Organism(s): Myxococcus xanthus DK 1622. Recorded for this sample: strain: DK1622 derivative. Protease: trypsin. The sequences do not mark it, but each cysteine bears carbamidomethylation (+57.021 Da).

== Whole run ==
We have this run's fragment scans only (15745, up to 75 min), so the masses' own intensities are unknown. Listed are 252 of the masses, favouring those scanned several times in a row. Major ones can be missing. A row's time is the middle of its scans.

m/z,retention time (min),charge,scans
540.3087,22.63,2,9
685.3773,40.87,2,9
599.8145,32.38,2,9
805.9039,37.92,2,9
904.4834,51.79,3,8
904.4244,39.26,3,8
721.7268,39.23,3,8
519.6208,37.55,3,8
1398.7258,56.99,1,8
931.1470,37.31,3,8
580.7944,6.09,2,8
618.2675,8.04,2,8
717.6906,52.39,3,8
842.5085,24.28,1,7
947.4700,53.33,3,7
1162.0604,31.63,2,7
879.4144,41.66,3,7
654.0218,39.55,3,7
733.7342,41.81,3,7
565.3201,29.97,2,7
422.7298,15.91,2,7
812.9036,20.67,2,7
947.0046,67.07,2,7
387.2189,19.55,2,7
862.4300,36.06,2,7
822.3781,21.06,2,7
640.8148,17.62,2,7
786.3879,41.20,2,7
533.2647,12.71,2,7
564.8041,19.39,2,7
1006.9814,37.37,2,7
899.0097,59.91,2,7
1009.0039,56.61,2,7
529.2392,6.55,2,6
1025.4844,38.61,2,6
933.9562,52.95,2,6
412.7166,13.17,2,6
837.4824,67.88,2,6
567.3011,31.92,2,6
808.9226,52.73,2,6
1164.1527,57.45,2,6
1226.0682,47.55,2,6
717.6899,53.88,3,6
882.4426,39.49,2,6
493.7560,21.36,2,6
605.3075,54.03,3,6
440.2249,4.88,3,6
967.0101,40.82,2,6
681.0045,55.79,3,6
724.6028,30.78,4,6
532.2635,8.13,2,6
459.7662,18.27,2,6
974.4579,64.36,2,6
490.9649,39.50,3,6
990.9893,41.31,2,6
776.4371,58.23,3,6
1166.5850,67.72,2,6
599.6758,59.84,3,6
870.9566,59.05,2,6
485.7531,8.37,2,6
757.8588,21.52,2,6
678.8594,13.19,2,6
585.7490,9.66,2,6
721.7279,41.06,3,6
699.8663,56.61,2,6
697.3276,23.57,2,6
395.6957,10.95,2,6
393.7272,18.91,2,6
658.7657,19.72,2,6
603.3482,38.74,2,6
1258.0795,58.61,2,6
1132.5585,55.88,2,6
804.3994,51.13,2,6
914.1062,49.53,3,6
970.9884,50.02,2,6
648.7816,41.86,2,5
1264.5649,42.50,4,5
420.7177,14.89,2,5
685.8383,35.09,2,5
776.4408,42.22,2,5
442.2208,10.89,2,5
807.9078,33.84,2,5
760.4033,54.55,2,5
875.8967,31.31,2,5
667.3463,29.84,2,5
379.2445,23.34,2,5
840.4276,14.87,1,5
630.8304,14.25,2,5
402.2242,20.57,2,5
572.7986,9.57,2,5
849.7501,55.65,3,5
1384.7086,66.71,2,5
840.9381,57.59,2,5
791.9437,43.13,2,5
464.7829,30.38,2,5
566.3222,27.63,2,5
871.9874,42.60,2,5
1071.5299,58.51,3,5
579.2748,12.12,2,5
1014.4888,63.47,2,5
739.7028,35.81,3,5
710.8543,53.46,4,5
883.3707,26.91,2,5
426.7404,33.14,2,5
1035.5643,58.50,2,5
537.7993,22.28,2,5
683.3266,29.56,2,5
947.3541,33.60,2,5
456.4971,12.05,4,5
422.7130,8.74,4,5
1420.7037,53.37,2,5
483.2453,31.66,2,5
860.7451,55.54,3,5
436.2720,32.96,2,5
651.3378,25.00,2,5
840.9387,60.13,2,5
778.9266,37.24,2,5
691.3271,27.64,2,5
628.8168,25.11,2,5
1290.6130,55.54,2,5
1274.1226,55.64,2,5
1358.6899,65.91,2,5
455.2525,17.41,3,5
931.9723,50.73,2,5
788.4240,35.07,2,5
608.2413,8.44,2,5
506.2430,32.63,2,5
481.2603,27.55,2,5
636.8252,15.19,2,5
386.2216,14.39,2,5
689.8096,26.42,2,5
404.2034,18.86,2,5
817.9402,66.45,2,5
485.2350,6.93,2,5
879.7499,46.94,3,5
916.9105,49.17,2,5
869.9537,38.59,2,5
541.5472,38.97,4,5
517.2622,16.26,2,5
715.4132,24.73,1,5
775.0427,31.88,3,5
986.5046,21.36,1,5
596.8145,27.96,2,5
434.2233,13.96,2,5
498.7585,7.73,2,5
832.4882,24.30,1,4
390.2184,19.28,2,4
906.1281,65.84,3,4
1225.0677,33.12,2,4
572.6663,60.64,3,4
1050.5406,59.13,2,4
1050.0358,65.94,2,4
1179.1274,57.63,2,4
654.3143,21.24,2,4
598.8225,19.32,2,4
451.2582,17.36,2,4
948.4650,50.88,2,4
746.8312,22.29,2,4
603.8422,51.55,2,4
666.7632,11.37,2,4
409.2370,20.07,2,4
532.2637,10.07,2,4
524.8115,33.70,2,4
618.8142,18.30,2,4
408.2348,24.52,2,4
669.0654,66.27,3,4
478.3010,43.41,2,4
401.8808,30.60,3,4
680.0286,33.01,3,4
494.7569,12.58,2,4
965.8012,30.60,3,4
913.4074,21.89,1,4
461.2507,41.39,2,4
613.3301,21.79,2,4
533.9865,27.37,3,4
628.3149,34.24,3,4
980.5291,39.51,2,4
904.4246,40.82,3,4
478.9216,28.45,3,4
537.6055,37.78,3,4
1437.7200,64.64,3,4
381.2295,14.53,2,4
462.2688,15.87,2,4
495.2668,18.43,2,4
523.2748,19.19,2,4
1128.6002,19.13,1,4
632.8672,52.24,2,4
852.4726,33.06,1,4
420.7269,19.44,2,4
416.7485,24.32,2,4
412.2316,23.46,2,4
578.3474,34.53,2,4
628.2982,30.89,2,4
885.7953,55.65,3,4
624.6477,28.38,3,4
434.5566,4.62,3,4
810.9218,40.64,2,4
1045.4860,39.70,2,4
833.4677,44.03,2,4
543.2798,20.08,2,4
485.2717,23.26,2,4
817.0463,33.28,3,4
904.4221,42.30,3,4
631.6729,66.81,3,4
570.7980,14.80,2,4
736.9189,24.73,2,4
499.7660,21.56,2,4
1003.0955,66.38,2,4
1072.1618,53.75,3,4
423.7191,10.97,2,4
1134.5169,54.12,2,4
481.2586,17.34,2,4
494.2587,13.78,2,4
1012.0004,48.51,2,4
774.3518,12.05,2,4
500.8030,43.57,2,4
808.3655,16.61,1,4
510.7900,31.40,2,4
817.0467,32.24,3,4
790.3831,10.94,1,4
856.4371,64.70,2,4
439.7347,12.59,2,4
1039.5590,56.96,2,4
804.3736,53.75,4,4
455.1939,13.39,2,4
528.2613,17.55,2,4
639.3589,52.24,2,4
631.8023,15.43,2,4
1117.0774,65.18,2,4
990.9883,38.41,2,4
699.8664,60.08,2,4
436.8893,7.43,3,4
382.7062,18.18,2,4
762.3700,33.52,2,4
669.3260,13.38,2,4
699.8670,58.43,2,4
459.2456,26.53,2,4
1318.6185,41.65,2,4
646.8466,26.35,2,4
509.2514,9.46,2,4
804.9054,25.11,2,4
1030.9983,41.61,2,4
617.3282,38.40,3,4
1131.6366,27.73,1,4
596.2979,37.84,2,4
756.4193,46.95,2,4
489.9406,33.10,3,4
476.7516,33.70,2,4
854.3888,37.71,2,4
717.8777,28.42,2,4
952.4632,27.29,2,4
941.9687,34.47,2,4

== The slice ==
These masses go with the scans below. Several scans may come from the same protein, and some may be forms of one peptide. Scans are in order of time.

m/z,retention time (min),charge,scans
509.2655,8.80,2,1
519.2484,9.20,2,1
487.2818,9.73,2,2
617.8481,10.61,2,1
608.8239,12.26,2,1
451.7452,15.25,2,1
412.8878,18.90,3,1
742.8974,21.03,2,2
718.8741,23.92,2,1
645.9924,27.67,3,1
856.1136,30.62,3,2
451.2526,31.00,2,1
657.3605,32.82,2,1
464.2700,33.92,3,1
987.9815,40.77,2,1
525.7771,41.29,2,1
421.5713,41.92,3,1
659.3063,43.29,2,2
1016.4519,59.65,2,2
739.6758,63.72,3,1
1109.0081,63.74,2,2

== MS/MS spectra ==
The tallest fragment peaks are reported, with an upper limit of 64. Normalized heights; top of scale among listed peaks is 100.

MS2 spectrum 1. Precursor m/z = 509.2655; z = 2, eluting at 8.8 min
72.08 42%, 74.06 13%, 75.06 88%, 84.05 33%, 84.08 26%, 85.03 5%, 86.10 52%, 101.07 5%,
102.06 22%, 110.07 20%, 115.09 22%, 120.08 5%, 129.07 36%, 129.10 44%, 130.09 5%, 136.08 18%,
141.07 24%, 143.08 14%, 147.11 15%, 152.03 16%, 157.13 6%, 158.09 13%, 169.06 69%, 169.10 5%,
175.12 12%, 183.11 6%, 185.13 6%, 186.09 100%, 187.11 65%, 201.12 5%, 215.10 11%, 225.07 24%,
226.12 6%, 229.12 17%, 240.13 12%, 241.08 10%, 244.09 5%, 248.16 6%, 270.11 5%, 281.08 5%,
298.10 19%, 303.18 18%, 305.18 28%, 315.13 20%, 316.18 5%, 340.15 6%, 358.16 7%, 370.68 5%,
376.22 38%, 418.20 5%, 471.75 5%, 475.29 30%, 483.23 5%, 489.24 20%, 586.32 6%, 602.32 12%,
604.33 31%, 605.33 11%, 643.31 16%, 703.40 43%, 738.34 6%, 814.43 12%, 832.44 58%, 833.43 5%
Ions assigned:
y1 +K 147.11
y2 +T 248.16
y3 +G 305.18
y4 +A 376.22
y5 +V 475.29
y6 +E 604.33
y7 +V 703.40
y8 +E 832.44
b2 +GQ 186.09
b3 +E 315.13
y1-H2O 129.10
y1-NH3 130.09
y6-H2O 586.32
y8-H2O 814.43
y9-H2O++ 471.75
b2-NH3 169.06
b3-NH3 298.10
a2 158.09
int(AG) 129.07
int(EV-CO) 201.12
int(EV) 229.12
int(EVE-H2O) 340.15
int(EVE) 358.16
imm(V) 72.08
imm(T) 74.06
imm(E-H2O) 84.05
imm(K-NH3) 84.08
imm(Q) 101.07
imm(E) 102.06
First choice: GQEVEVAGTK (confident, 99%)

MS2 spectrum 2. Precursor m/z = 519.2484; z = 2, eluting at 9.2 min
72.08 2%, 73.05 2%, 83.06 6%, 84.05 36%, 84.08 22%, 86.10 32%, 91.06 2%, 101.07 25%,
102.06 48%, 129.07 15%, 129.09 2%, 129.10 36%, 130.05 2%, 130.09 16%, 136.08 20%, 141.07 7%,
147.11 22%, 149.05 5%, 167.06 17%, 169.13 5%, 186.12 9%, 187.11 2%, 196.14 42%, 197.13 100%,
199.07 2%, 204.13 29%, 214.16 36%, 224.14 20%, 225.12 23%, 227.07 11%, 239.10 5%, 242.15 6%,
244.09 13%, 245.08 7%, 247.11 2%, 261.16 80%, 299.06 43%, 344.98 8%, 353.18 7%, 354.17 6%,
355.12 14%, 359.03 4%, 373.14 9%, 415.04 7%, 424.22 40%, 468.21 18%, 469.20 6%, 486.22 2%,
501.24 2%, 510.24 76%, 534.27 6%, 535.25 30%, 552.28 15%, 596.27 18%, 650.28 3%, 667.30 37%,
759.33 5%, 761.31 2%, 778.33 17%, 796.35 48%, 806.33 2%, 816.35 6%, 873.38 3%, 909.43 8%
Ions assigned:
y1 +K 147.11
y2 +G 204.13
y3 +G 261.16
y4 +Y 424.22
y5 +Q 552.28
y6 +D 667.30
y7 +E 796.35
y8 +L 909.43
b2 +QL 242.15
b4 +ED 486.22
y1-H2O 129.10
y1-NH3 130.09
y2-H2O 186.12
y2-NH3 187.11
y5-NH3 535.25
y6-NH3 650.28
y7-H2O 778.33
b2-H2O 224.14
b2-NH3 225.12
b3-H2O 353.18
b3-NH3 354.17
b4-H2O 468.21
b4-NH3 469.20
b5-H2O 596.27
b6-H2O 759.33
b7-H2O 816.35
b8-H2O 873.38
a1 101.07
a2 214.16
precursor-H2O++ 510.24
int(ED-H2O) 227.07
int(DQ) 244.09
int(ED) 245.08
int(EDQ-H2O) 355.12
int(EDQ) 373.14
imm(E-H2O) 84.05
imm(K-NH3) 84.08
imm(L/I) 86.10
imm(E) 102.06
imm(Y) 136.08
First choice: QLEDQYGGK (confident, 99%)

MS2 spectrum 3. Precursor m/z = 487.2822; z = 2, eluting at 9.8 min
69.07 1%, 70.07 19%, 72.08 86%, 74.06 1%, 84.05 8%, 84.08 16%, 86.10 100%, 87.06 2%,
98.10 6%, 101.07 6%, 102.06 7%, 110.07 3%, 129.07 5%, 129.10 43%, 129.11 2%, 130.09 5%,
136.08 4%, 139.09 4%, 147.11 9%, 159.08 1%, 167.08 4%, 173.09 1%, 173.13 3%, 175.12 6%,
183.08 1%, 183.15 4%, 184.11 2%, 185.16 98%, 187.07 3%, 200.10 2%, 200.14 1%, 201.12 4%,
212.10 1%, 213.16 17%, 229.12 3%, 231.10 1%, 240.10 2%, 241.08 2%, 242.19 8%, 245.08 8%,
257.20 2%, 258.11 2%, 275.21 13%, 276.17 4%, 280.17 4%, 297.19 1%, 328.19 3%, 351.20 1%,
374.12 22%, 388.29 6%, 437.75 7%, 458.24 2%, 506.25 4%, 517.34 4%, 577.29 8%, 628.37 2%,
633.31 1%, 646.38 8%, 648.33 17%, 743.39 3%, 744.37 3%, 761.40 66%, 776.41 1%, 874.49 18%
Ions assigned:
y1 +K 147.11
y2 +K 275.21
y3 +L 388.29
y4 +E 517.34
y5 +E 646.38
y6 +D 761.40
y7 +I 874.49
y7++ 437.75
b2 +VI 213.16
b3 +D 328.19
y1-H2O 129.10
y1-NH3 130.09
y2-H2O 257.20
y5-H2O 628.37
y6-H2O 743.39
y6-NH3 744.37
a2 185.16
int(ID-CO) 201.12
int(ID) 229.12
int(LK) 242.19
int(DE) 245.08
int(DEE) 374.12
imm(V) 72.08
imm(E-H2O) 84.05
imm(K-NH3) 84.08
imm(L/I) 86.10
imm(E) 102.06
First choice: VIDEELKK (confident, 99%)

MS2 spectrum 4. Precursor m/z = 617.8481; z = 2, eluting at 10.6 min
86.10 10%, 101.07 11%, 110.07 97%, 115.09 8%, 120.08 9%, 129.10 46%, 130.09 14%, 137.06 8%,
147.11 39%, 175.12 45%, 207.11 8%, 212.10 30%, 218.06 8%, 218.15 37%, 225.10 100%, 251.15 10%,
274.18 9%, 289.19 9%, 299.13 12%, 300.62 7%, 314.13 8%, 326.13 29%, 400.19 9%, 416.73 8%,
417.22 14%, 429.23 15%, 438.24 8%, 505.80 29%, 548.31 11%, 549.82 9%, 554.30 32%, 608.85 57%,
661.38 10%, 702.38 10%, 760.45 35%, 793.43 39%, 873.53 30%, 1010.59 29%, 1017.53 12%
Ions assigned:
y1 +K 147.11
y2 +A 218.15
y3 +A 289.19
y6 +TSA 548.31
y7 +L 661.38
y8 +V 760.45
y9 +L 873.53
y10 +H 1010.59
y10++ 505.80
b2 +HS 225.10
b8++ 438.24
b10 +AA 1017.53
y1-H2O 129.10
y1-NH3 130.09
b8-H2O++ 429.23
precursor-H2O++ 608.85
int(HL) 251.15
imm(L/I) 86.10
imm(H) 110.07
First choice: HSHLVLTSAAAK (confident, 99%)

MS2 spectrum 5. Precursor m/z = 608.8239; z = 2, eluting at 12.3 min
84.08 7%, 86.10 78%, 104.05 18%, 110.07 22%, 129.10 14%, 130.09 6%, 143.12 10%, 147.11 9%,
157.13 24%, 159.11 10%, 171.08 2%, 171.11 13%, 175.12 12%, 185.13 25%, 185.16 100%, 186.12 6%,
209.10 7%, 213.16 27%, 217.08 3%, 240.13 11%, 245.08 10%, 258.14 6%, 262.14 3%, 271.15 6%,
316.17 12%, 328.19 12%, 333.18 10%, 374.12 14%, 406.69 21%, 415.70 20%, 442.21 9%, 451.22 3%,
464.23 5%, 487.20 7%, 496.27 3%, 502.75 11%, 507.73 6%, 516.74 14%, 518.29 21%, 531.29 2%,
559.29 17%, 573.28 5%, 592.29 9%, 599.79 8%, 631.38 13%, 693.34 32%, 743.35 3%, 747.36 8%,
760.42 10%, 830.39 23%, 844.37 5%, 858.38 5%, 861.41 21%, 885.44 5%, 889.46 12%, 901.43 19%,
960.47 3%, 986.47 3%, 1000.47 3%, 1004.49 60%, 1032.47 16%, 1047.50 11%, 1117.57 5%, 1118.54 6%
Ions assigned:
y1 +K 147.11
y2 +D 262.14
y3 +A 333.18
y5 +GK 518.29
y6 +I 631.38
y7 +E 760.42
y8 +E 889.46
y9 +D 1004.49
y9++ 502.75
y10 +I 1117.57
y10++ 559.29
b2 +VI 213.16
b3 +D 328.19
y1-H2O 129.10
y1-NH3 130.09
y9-H2O 986.47
a2 185.16
int(IG-CO) 143.12
int(IG) 171.11
int(GK) 186.12
int(DE-CO) 217.08
int(DE) 245.08
int(DEE) 374.12
int(IDEE) 487.20
imm(K-NH3) 84.08
imm(L/I) 86.10
First choice: VIDEEIGKADK (confident, 99%)
Likely also present: ALMAHTQMSAR [z=2] - y1 175.12, b2 185.13, b3 316.17, y4 464.23, y5 592.29, y6 693.34, y7 830.39, y8 901.43, y9 1032.47

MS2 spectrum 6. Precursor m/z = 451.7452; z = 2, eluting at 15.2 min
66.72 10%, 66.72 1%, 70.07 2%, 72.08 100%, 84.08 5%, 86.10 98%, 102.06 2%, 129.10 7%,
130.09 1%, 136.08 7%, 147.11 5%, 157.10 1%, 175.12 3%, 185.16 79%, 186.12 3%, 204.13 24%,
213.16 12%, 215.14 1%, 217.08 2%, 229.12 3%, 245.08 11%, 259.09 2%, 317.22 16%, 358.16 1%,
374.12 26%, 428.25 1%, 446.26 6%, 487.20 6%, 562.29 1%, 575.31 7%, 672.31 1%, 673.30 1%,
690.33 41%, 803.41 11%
Compared with scan 5, the neutral mass is about 314.16 Da lighter. Recurring here: that scan's b2 and y1. Shifted by that mass: that scan's y5 to 204.13 (y2 here), y6 to 317.22 (y3 here), y7 to 446.26 (y4 here), y8 to 575.31 (y5 here), y9 to 690.33 (y6 here).
Ions assigned:
y1 +K 147.11
y2 +G 204.13
y3 +I 317.22
y4 +E 446.26
y5 +E 575.31
y6 +D 690.33
y7 +I 803.41
b2 +VI 213.16
y1-H2O 129.10
y1-NH3 130.09
y2-H2O 186.12
y4-H2O 428.25
y6-H2O 672.31
y6-NH3 673.30
a2 185.16
int(DE-CO) 217.08
int(ID) 229.12
int(DE) 245.08
int(EE) 259.09
int(IDE) 358.16
int(DEE) 374.12
int(IDEE) 487.20
imm(V) 72.08
imm(K-NH3) 84.08
imm(L/I) 86.10
imm(E) 102.06
First choice: VIDEEIGK (confident, 99%)

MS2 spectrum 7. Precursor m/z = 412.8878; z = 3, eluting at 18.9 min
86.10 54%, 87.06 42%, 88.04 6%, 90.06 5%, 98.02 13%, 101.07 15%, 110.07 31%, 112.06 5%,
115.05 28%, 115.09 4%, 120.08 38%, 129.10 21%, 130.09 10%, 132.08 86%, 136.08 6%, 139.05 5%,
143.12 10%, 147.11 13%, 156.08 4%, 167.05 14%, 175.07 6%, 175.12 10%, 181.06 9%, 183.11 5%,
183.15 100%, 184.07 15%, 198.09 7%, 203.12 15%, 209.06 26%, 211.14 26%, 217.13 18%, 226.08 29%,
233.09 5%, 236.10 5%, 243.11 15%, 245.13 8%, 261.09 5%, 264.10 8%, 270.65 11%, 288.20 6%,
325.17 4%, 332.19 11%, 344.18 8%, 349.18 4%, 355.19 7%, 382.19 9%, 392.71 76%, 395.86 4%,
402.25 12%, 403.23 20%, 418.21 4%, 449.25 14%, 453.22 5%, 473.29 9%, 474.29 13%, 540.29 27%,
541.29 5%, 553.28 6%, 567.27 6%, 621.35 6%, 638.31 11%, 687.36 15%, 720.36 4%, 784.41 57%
Ions assigned:
y1 +K 147.11
y3 +NA 332.19
y4 +A 403.23
y5 +H 540.29
y5++ 270.65
y6 +F 687.36
y6++ 344.18
y7 +P 784.41
y7++ 392.71
y8++ +L 449.25
b2 +NQ 243.11
y1-H2O 129.10
y1-NH3 130.09
b2-NH3 226.08
a1 87.06
int(PL-CO) 183.15
int(PL) 211.14
int(PF-CO) 217.13
int(PF) 245.13
int(PFH) 382.19
int(PFHA) 453.22
int(PFHAN) 567.27
int(PFHANA) 638.31
imm(L/I) 86.10
imm(Q) 101.07
imm(H) 110.07
imm(F) 120.08
First choice: NQPLPFHANAK (confident, 99%)

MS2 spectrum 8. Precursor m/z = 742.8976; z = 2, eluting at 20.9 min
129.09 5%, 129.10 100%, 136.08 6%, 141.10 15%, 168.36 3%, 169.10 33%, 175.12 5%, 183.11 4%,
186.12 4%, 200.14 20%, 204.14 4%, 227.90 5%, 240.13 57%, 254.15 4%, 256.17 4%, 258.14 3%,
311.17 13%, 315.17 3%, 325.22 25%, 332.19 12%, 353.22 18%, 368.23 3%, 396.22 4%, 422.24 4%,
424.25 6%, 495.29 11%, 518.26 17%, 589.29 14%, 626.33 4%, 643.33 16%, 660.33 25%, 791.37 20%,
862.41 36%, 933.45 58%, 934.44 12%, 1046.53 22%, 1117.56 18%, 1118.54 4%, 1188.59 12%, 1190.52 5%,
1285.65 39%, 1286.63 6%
Ions assigned:
y2 +GK 204.14
y3 +Q 332.19
y5 +GE 518.26
y6 +A 589.29
y7 +A 660.33
y8 +M 791.37
y9 +A 862.41
y10 +A 933.45
y11 +I 1046.53
y12 +A 1117.56
y13 +A 1188.59
y14 +P 1285.65
y14++ 643.33
b2 +AK 200.14
b4 +PA 368.23
y1-H2O 129.10
y2-H2O 186.12
y3-NH3 315.17
b2-NH3 183.11
b5-NH3 422.24
int(PA-CO) 141.10
int(PA) 169.10
int(PAA) 240.13
int(AAI) 256.17
int(PAAI) 353.22
int(PAAIA) 424.25
int(PAAIAA) 495.29
First choice: AKPAAIAAMAAGEQGK (confident, 99%)

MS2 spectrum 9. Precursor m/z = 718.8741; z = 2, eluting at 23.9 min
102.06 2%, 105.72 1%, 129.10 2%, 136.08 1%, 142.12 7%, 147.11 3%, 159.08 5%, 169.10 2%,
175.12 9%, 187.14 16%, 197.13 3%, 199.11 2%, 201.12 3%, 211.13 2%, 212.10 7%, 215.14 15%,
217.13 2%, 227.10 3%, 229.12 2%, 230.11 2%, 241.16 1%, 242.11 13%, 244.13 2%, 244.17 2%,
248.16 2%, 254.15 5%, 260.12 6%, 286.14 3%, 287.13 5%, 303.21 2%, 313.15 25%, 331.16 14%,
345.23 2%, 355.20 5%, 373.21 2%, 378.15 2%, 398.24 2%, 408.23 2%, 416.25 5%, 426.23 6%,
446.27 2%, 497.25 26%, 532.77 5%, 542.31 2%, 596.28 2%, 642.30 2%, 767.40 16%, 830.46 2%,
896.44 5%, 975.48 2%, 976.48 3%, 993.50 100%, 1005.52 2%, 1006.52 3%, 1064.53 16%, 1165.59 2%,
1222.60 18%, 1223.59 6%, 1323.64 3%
Ions assigned:
y1 +R 175.12
y3 +GL 345.23
y4 +T 446.27
y7 +GTY 767.40
y8 +E 896.44
y9 +P 993.50
y9++ 497.25
y10 +A 1064.53
y10++ 532.77
y11 +T 1165.59
y12 +G 1222.60
y13 +T 1323.64
b2 +IT 215.14
b4 +GT 373.21
y9-H2O 975.48
y9-NH3 976.48
b2-H2O 197.13
b3-H2O 254.15
b4-H2O 355.20
b5-H2O 426.23
a2 187.14
a3 244.17
int(TG) 159.08
int(AP) 169.10
int(PE-CO) 199.11
int(GTA-H2O) 212.10
int(PE) 227.10
int(GTA) 230.11
int(TGT-H2O) 242.11
int(TGT) 260.12
int(TGTA) 331.16
imm(E) 102.06
imm(Y) 136.08
First choice: ITGTAPEGTYTGLR (confident, 99%)

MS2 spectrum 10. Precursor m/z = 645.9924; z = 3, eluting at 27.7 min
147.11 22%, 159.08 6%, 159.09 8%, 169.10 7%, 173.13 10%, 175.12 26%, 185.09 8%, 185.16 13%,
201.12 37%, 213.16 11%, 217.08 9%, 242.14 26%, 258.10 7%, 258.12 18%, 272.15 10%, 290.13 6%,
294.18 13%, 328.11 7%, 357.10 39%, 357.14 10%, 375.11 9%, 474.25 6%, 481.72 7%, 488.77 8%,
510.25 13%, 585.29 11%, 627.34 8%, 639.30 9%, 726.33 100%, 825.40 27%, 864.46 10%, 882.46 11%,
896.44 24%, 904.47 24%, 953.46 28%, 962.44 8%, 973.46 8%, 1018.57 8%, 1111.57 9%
Ions assigned:
y1 +K 147.11
y2 +F 294.18
y4 +SE 510.25
y5 +E 639.30
y6 +S 726.33
y7 +V 825.40
y8 +A 896.44
y9 +G 953.46
b8 882.46
b11 +TGA 1111.57
b8-H2O 864.46
a2 201.12
int(SA) 159.08
int(PS) 185.09
int(VL-CO) 185.16
int(VL) 213.16
int(SE) 217.08
First choice: EVLREPSATGAVSESEFK (confident, 99%)

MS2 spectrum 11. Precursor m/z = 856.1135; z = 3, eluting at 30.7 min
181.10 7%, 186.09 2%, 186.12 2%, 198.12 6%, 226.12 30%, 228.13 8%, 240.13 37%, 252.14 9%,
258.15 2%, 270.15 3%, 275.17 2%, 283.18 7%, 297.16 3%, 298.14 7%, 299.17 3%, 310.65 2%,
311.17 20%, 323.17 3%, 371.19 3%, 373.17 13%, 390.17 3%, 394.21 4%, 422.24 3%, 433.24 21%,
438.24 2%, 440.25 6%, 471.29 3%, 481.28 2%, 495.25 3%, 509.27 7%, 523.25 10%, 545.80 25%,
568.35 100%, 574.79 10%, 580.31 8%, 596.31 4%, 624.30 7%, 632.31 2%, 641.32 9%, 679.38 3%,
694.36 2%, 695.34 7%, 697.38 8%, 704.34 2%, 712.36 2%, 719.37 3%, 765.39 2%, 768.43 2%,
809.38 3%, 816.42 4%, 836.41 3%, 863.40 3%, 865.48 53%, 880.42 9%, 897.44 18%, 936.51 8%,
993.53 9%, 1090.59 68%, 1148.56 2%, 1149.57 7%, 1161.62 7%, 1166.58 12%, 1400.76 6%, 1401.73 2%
Ions assigned:
y2 +QK 275.17
y4 +PV 471.29
y5 +P 568.35
y6 +E 697.38
y7 +A 768.43
y8 +P 865.48
y8++ 433.24
y9 +A 936.51
y10 +G 993.53
y11 +P 1090.59
y11++ 545.80
y12 +A 1161.62
y15 +PAA 1400.76
b2 +LN 228.13
b3 +A 299.17
b6 +ENV 641.32
b7 +A 712.36
b9 +NA 897.44
b12 +PTA 1166.58
y2-NH3 258.15
y6-H2O 679.38
b6-NH3 624.30
b7-H2O 694.36
b7-NH3 695.34
b8-NH3 809.38
b9-NH3 880.42
b12-H2O 1148.56
b12-NH3 1149.57
int(NA) 186.09
int(APG) 226.12
int(APA) 240.13
int(APT-H2O) 252.14
int(APT) 270.15
int(AAPG) 297.16
int(PAE) 298.14
int(APAA) 311.17
int(PGAP) 323.17
int(PGAPA) 394.21
int(PTAPA) 438.24
int(PTAPAA) 509.27
int(PGAPAE) 523.25
First choice: LNAENVANAPTAPAAAPGAPAEPPVQK (confident, 99%)

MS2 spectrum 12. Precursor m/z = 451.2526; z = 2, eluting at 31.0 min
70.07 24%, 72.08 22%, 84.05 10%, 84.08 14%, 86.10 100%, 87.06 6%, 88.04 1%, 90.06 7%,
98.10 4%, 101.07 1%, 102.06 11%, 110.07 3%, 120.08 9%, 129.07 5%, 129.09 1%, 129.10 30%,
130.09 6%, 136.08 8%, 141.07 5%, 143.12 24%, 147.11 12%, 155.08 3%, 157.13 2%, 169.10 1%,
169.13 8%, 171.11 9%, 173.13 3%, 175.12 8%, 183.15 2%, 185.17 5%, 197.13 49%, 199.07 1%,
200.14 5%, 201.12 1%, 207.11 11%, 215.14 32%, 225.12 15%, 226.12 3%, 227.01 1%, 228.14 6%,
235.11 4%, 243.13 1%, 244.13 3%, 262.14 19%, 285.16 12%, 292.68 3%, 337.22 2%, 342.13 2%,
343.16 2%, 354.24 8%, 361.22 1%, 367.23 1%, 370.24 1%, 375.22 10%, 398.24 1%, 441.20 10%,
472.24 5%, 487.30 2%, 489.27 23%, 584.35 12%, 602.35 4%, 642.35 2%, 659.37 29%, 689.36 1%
Ions assigned:
y1 +K 147.11
y2 +D 262.14
y3 +L 375.22
y4 +N 489.27
y5 +L 602.35
y6 +G 659.37
b2 +EL 243.13
y1-H2O 129.10
y1-NH3 130.09
y2-H2O 244.13
y4-NH3 472.24
y6-NH3 642.35
b2-H2O 225.12
a1 102.06
a2 215.14
int(LG-CO) 143.12
int(LG) 171.11
int(LN-CO) 200.14
int(LN) 228.14
int(GLN) 285.16
int(NLD) 343.16
int(LGLN) 398.24
imm(E-H2O) 84.05
imm(K-NH3) 84.08
imm(L/I) 86.10
imm(N) 87.06
imm(D) 88.04
First choice: ELGLNLDK (confident, 99%)

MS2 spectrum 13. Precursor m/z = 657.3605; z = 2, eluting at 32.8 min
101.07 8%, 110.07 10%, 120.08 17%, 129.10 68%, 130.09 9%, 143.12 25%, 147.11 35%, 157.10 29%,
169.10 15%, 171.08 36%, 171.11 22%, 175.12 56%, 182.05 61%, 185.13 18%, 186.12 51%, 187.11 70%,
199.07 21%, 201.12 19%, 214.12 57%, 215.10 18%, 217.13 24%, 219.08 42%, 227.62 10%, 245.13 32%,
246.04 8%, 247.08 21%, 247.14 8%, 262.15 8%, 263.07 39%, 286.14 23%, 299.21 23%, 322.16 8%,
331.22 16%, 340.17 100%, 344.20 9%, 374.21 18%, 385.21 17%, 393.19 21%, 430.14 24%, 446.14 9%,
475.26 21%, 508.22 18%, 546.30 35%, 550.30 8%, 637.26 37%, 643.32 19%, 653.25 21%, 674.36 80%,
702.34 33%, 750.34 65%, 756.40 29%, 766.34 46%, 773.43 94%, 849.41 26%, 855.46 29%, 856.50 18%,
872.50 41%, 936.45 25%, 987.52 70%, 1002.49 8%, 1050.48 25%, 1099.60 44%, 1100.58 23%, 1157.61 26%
Ions assigned:
y1 +R 175.12
y3 +AQ 374.21
y4 +T 475.26
y5 +A 546.30
y6 +Q 674.36
y7 +V 773.43
y8 +V 872.50
y9 +D 987.52
y11 +GL 1157.61
b2 +GV 157.10
b3 +G 214.12
y7-NH3 756.40
y8-NH3 855.46
a2 129.10
a3 186.12
int(GLD) 286.14
int(VGLD) 385.21
imm(Q) 101.07
First choice: GVGLDVVQATAQR (confident, 99%)

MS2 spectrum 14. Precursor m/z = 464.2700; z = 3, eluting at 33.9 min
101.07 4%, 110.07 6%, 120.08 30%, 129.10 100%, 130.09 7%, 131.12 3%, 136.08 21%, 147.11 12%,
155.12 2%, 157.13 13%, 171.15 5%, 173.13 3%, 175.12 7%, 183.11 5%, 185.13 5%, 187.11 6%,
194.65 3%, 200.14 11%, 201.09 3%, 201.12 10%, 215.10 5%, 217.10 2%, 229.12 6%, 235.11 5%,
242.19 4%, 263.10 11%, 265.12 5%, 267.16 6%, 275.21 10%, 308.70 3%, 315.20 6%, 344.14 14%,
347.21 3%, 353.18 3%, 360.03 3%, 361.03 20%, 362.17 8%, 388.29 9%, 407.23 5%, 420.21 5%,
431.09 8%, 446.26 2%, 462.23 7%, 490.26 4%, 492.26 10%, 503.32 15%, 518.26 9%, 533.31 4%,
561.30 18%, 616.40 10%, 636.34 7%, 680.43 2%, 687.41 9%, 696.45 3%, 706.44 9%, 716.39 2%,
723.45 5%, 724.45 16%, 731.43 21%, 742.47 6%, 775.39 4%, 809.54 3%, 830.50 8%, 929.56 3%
Ions assigned:
y1 +K 147.11
y2 +K 275.21
y3 +L 388.29
y3++ 194.65
y4 +D 503.32
y5 +L 616.40
y5++ 308.70
y6 +D 731.43
y7 +V 830.50
y8 +V 929.56
b2 +AK 200.14
b3 +F 347.21
b5 +DV 561.30
y1-H2O 129.10
y1-NH3 130.09
b2-NH3 183.11
a5 533.31
int(DLD) 344.14
int(FDV) 362.17
int(KFDV) 490.26
imm(F) 120.08
First choice: AKFDVVDLDLKK (confident, 99%)

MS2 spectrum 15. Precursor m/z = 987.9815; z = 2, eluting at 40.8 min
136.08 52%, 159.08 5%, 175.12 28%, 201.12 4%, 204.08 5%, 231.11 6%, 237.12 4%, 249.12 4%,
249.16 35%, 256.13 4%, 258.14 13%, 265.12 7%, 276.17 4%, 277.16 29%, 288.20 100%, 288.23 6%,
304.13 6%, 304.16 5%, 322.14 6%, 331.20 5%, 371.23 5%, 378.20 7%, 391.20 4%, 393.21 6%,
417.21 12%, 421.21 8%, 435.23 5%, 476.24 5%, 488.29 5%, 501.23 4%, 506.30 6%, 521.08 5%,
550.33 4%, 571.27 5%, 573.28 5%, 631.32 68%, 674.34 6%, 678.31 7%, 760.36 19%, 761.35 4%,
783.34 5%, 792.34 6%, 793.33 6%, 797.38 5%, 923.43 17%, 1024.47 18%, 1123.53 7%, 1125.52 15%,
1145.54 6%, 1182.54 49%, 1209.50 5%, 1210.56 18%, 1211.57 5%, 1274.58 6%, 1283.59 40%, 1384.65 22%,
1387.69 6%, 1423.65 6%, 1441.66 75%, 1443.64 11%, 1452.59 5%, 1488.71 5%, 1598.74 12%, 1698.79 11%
Ions assigned:
y1 +R 175.12
y2 +L 288.20
y5 +PMD 631.32
y6 +E 760.36
y7 +Y 923.43
y8 +T 1024.47
y9 +T 1125.52
y10 +G 1182.54
y11 +T 1283.59
y12 +T 1384.65
y16 1698.79
b2 +IY 277.16
b3 +T 378.20
b4 +G 435.23
b14 1441.66
b4-H2O 417.21
b14-H2O 1423.65
a2 249.16
int(TG) 159.08
int(YT-CO) 237.12
int(TGV) 258.14
int(YT) 265.12
int(YTG-H2O) 304.13
int(YTG) 322.14
int(YTGV) 421.21
imm(Y) 136.08
First choice: IYTGVGTTGTTYEPMDLR (confident, 99%)

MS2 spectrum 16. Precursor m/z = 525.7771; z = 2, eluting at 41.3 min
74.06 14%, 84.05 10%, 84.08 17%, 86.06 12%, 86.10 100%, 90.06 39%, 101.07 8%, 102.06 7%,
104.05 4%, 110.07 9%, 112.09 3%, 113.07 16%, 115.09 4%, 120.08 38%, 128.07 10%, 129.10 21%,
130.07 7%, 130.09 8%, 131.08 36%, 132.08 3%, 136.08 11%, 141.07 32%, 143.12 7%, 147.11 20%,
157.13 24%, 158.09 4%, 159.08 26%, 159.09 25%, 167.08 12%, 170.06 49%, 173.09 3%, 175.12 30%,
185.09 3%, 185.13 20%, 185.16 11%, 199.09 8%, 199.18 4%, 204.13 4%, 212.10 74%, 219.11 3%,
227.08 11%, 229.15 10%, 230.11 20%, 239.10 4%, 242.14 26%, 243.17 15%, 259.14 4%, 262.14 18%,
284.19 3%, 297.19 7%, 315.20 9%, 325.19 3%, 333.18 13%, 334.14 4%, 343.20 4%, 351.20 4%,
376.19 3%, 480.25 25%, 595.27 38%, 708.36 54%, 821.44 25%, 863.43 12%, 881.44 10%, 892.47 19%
Ions assigned:
y1 +K 147.11
y2 +D 262.14
y3 +A 333.18
y4 +F 480.25
y5 +D 595.27
y6 +L 708.36
y7 +L 821.44
y8 +A 892.47
b2 +GT 159.08
b3 +A 230.11
b4 +L 343.20
y1-H2O 129.10
y1-NH3 130.09
b2-H2O 141.07
b3-H2O 212.10
b4-H2O 325.19
a2 131.08
a4 315.20
int(AL-CO) 157.13
int(TA) 173.09
int(AL) 185.13
int(FA) 219.11
int(DFA) 334.14
int(LDF) 376.19
imm(T) 74.06
imm(K-NH3) 84.08
imm(L/I) 86.10
imm(F) 120.08
First choice: GTALLDFADK (confident, 99%)

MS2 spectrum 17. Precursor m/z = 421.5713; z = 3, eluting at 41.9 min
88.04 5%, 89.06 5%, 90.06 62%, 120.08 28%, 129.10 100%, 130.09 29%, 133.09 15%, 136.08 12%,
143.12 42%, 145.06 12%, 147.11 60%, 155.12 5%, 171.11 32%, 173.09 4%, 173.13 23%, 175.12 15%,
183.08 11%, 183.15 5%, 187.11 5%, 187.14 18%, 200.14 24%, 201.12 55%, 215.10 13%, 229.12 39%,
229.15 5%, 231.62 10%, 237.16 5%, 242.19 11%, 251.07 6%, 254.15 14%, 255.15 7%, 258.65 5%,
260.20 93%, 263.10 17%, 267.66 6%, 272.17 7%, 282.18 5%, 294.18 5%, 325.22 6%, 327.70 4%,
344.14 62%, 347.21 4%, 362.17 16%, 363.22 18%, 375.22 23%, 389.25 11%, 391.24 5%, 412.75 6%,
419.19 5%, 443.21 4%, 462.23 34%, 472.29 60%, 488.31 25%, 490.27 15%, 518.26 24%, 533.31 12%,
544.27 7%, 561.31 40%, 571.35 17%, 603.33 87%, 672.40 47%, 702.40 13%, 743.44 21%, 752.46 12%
Relative to scan 14, the neutral mass is about 128.10 Da lighter. Shared peaks include scan 14's b2, b3, b5 and y1. Moved by the same mass: scan 14's y3 to 260.20 (y2 here), y4 to 375.22 (y3 here), y5 to 488.31 (y4 here), y6 to 603.33 (y5 here), y7 to 702.40 (y6 here).
Ions assigned:
y1 +K 147.11
y2 +L 260.20
y3 +D 375.22
y4 +L 488.31
y5 +D 603.33
y6 +V 702.40
b2 +AK 200.14
b3 +F 347.21
b4 +D 462.23
b4++ 231.62
b5 +V 561.31
y1-H2O 129.10
y1-NH3 130.09
y2-H2O 242.19
b5-NH3 544.27
a5 533.31
int(DLD) 344.14
int(FDV) 362.17
int(VDLD) 443.21
int(KFDV) 490.27
imm(D) 88.04
imm(F) 120.08
First choice: AKFDVVDLDLK (confident, 99%)

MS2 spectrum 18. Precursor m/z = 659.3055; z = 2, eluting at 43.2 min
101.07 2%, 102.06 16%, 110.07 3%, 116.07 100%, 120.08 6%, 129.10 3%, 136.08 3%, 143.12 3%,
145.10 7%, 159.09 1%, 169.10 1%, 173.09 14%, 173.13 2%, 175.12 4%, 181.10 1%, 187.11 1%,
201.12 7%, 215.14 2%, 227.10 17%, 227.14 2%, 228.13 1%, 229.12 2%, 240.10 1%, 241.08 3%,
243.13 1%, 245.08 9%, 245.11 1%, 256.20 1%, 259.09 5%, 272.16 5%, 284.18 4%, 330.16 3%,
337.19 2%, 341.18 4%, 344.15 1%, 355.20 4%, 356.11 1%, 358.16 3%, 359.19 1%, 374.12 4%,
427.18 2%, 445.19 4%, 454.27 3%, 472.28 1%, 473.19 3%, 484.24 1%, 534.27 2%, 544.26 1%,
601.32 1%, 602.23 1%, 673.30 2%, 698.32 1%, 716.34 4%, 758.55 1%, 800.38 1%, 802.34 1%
Ions assigned:
y1 +P 116.07
y2 +E 245.11
b2 +TA 173.09
b3 +V 272.16
b4 +S 359.19
b5 +L 472.28
b6 +E 601.32
b7 +D 716.34
y2-H2O 227.10
b4-H2O 341.18
b5-H2O 454.27
b7-H2O 698.32
a2 145.10
int(VS-H2O) 169.10
int(SL-CO) 173.13
int(VS) 187.11
int(SL) 201.12
int(LE-CO) 215.14
int(DL) 229.12
int(EE-H2O) 241.08
int(LE) 243.13
int(ED) 245.08
int(EE) 259.09
int(SLE) 330.16
int(DLD) 344.15
int(DEE-H2O) 356.11
int(LED) 358.16
int(DEE) 374.12
int(EDLD) 473.19
imm(E) 102.06
First choice: TAVSLEDLDEEP (confident, 99%)

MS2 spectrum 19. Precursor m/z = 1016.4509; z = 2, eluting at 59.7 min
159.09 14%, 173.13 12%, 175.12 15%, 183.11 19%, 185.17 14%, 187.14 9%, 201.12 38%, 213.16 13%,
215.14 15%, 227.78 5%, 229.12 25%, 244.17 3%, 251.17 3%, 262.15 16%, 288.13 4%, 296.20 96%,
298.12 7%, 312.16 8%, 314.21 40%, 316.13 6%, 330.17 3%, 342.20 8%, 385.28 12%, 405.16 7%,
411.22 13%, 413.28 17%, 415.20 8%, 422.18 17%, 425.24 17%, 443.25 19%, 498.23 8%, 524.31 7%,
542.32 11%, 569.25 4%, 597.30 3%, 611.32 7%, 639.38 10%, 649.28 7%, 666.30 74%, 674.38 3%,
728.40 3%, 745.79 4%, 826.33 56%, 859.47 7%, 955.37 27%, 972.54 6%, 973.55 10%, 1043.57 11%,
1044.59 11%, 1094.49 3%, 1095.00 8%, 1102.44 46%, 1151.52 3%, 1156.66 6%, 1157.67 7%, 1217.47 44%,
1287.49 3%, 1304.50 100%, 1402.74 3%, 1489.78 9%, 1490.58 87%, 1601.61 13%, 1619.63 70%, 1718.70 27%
Ions assigned:
y1 +R 175.12
y2 +S 262.15
y3 +C 422.18
y4 +F 569.25
y5 +P 666.30
y6 +C 826.33
y7 +E 955.37
y8 +F 1102.44
y9 +D 1217.47
y10 +S 1304.50
y11 +W 1490.58
y11++ 745.79
y12 +E 1619.63
y13 +V 1718.70
b2 +VT 201.12
b3 +I 314.21
b4 +V 413.28
b5 +E 542.32
b6 +W 728.40
y3-NH3 405.16
y5-NH3 649.28
y12-H2O 1601.61
b2-H2O 183.11
b3-H2O 296.20
b5-H2O 524.31
a2 173.13
a4 385.28
int(IV-CO) 185.17
int(TI-CO) 187.14
int(IV) 213.16
int(TI) 215.14
int(VE) 229.12
int(EW-CO) 288.13
int(EW-H2O) 298.12
int(EW) 316.13
int(IVE) 342.20
int(VEW) 415.20
int(TIVE) 443.25
imm(W) 159.09
First choice: VTIVEWSDFECPFCSR (confident, 99%)

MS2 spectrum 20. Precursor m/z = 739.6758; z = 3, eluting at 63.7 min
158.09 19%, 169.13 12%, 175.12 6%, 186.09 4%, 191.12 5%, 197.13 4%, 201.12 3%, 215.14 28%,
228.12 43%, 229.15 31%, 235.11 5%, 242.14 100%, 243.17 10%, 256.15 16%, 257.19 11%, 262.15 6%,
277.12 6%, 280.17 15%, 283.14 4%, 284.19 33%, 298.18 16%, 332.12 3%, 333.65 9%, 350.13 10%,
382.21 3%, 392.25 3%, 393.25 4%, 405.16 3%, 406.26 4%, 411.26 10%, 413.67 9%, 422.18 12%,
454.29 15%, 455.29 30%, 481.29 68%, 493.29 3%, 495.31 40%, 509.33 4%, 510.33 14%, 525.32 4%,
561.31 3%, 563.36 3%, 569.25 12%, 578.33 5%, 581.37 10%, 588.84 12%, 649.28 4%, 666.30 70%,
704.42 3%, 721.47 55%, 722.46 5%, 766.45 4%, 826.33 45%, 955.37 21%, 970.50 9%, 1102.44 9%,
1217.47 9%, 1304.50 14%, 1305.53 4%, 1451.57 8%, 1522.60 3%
Ions assigned:
y1 +R 175.12
y2 +S 262.15
y3 +C 422.18
y4 +F 569.25
y5 +P 666.30
y5++ 333.65
y6 +C 826.33
y6++ 413.67
y7 +E 955.37
y8 +F 1102.44
y9 +D 1217.47
y10 +S 1304.50
y11 +F 1451.57
y12 +A 1522.60
b2 +NA 186.09
b3 +P 283.14
b4 +V 382.21
b8 766.45
y3-NH3 405.16
y5-NH3 649.28
b6-H2O 578.33
a2 158.09
int(PVT-H2O) 280.17
int(PVT) 298.18
int(FSD-H2O) 332.12
int(FSD) 350.13
int(PVTI) 411.26
int(PVTIV) 510.33
int(PVTIVA) 581.37
First choice: NAPVTIVAFSDFECPFCSR (confident, 99%)

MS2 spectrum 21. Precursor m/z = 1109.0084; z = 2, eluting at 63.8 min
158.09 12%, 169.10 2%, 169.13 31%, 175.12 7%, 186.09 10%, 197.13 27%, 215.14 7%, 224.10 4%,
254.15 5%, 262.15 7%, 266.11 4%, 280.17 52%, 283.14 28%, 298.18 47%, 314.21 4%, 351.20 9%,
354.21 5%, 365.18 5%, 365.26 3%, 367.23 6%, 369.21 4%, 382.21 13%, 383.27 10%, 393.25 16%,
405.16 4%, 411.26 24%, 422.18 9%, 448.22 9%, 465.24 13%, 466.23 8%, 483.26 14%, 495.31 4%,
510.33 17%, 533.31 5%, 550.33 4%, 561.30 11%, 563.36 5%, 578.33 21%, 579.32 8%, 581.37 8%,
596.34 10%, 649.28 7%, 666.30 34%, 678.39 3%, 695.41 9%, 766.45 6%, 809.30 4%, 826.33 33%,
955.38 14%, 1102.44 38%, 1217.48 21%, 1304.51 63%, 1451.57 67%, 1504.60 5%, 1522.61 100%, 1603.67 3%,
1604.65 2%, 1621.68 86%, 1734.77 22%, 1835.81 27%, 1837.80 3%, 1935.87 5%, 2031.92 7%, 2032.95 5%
Same neutral mass as scan 20, at another charge and at about the same time. Shared peaks include that scan's y5, y6, y7, y8, y9, y10, y11 and y12.
Ions assigned:
y1 +R 175.12
y2 +S 262.15
y3 +C 422.18
y5 +PF 666.30
y6 +C 826.33
y7 +E 955.38
y8 +F 1102.44
y9 +D 1217.48
y10 +S 1304.51
y11 +F 1451.57
y12 +A 1522.61
y13 +V 1621.68
y14 +I 1734.77
y15 +T 1835.81
y17 +PV 2031.92
b2 +NA 186.09
b3 +P 283.14
b4 +V 382.21
b5 +T 483.26
b6 +I 596.34
b7 +V 695.41
b8 +A 766.45
y3-NH3 405.16
y5-NH3 649.28
y6-NH3 809.30
y12-H2O 1504.60
y13-H2O 1603.67
y13-NH3 1604.65
b3-NH3 266.11
b4-NH3 365.18
b5-H2O 465.24
b5-NH3 466.23
b6-H2O 578.33
b7-NH3 678.39
a2 158.09
a4 354.21
int(AP) 169.10
int(PV-CO) 169.13
int(PV) 197.13
int(TI) 215.14
int(PVT-H2O) 280.17
int(PVT) 298.18
int(VTI) 314.21
int(APVT) 369.21
int(PVTI) 411.26
int(PVTIV) 510.33
int(PVTIVA) 581.37
First choice: NAPVTIVAFSDFECPFCSR (confident, 99%)

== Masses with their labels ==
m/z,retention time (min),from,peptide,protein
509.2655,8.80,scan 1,GQEVEVAGTK,Dienelactone hydrolase family protein (Q1CWK1)
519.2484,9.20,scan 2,QLEDQYGGK,DSBA-like thioredoxin domain protein (Q1D7G6)
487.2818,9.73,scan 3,VIDEELKK,DSBA-like thioredoxin domain protein (Q1D7G6)
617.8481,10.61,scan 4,HSHLVLTSAAAK,rplD
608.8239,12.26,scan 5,VIDEEIGKADK,DSBA-like thioredoxin domain protein (Q1D7G6)
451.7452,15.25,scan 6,VIDEEIGK,DSBA-like thioredoxin domain protein (Q1D7G6)
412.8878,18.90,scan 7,NQPLPFHANAK,DSBA-like thioredoxin domain protein (Q1D7G6)
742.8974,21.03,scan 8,AKPAAIAAMAAGEQGK,DSBA-like thioredoxin domain protein (Q1D7G6)
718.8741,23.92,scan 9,ITGTAPEGTYTGLR,Lipoprotein (Q1DDN6)
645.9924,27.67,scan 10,EVLREPSATGAVSESEFK,Dienelactone hydrolase family protein (Q1CWK1)
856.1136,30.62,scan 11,LNAENVANAPTAPAAAPGAPAEPPVQK,DSBA-like thioredoxin domain protein (Q1D7G6)
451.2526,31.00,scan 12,ELGLNLDK,DSBA-like thioredoxin domain protein (Q1D7G6)
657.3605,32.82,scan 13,GVGLDVVQATAQR,cheA4
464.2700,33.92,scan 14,AKFDVVDLDLKK,rplD
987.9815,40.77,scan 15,IYTGVGTTGTTYEPMDLR,Lipoprotein (Q1DDN6)
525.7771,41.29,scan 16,GTALLDFADK,Lipoprotein (Q1DDN6)
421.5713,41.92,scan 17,AKFDVVDLDLK,rplD
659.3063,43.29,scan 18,TAVSLEDLDEEP,Lipoprotein (Q1DC98)
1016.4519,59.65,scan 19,VTIVEWSDFECPFCSR,DSBA-like thioredoxin domain protein (Q1D7G6)
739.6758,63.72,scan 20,NAPVTIVAFSDFECPFCSR,DSBA-like thioredoxin domain protein (Q1D7G6)
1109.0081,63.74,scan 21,NAPVTIVAFSDFECPFCSR,DSBA-like thioredoxin domain protein (Q1D7G6)

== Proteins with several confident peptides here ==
- Scans 1 and 10: 2 peptides of Dienelactone hydrolase family protein (MXAN_7109, Q1CWK1). These scans cover residues 24-41 and 56-65 of its 276 residues.
- Scans 2, 3, 5, 6, 7, 8, 11, 12, 19, 20 and 21: 10 peptides of DSBA-like thioredoxin domain protein (MXAN_3206, Q1D7G6). These scans cover residues 14-29, 55-62, 178-193, 323-333, 348-374, 387-405, 412-420, 427-437 and 535-542 of its 551 residues.
- Scans 4, 14 and 17: 3 peptides of Large ribosomal subunit protein uL4 (rplD, Q1D774). These scans cover residues 2-13 and 189-200 of its 207 residues.
- Scans 9, 15 and 16: 3 peptides of Lipoprotein (MXAN_0976, Q1DDN6). These scans cover residues 72-89, 119-128 and 143-156 of its 311 residues.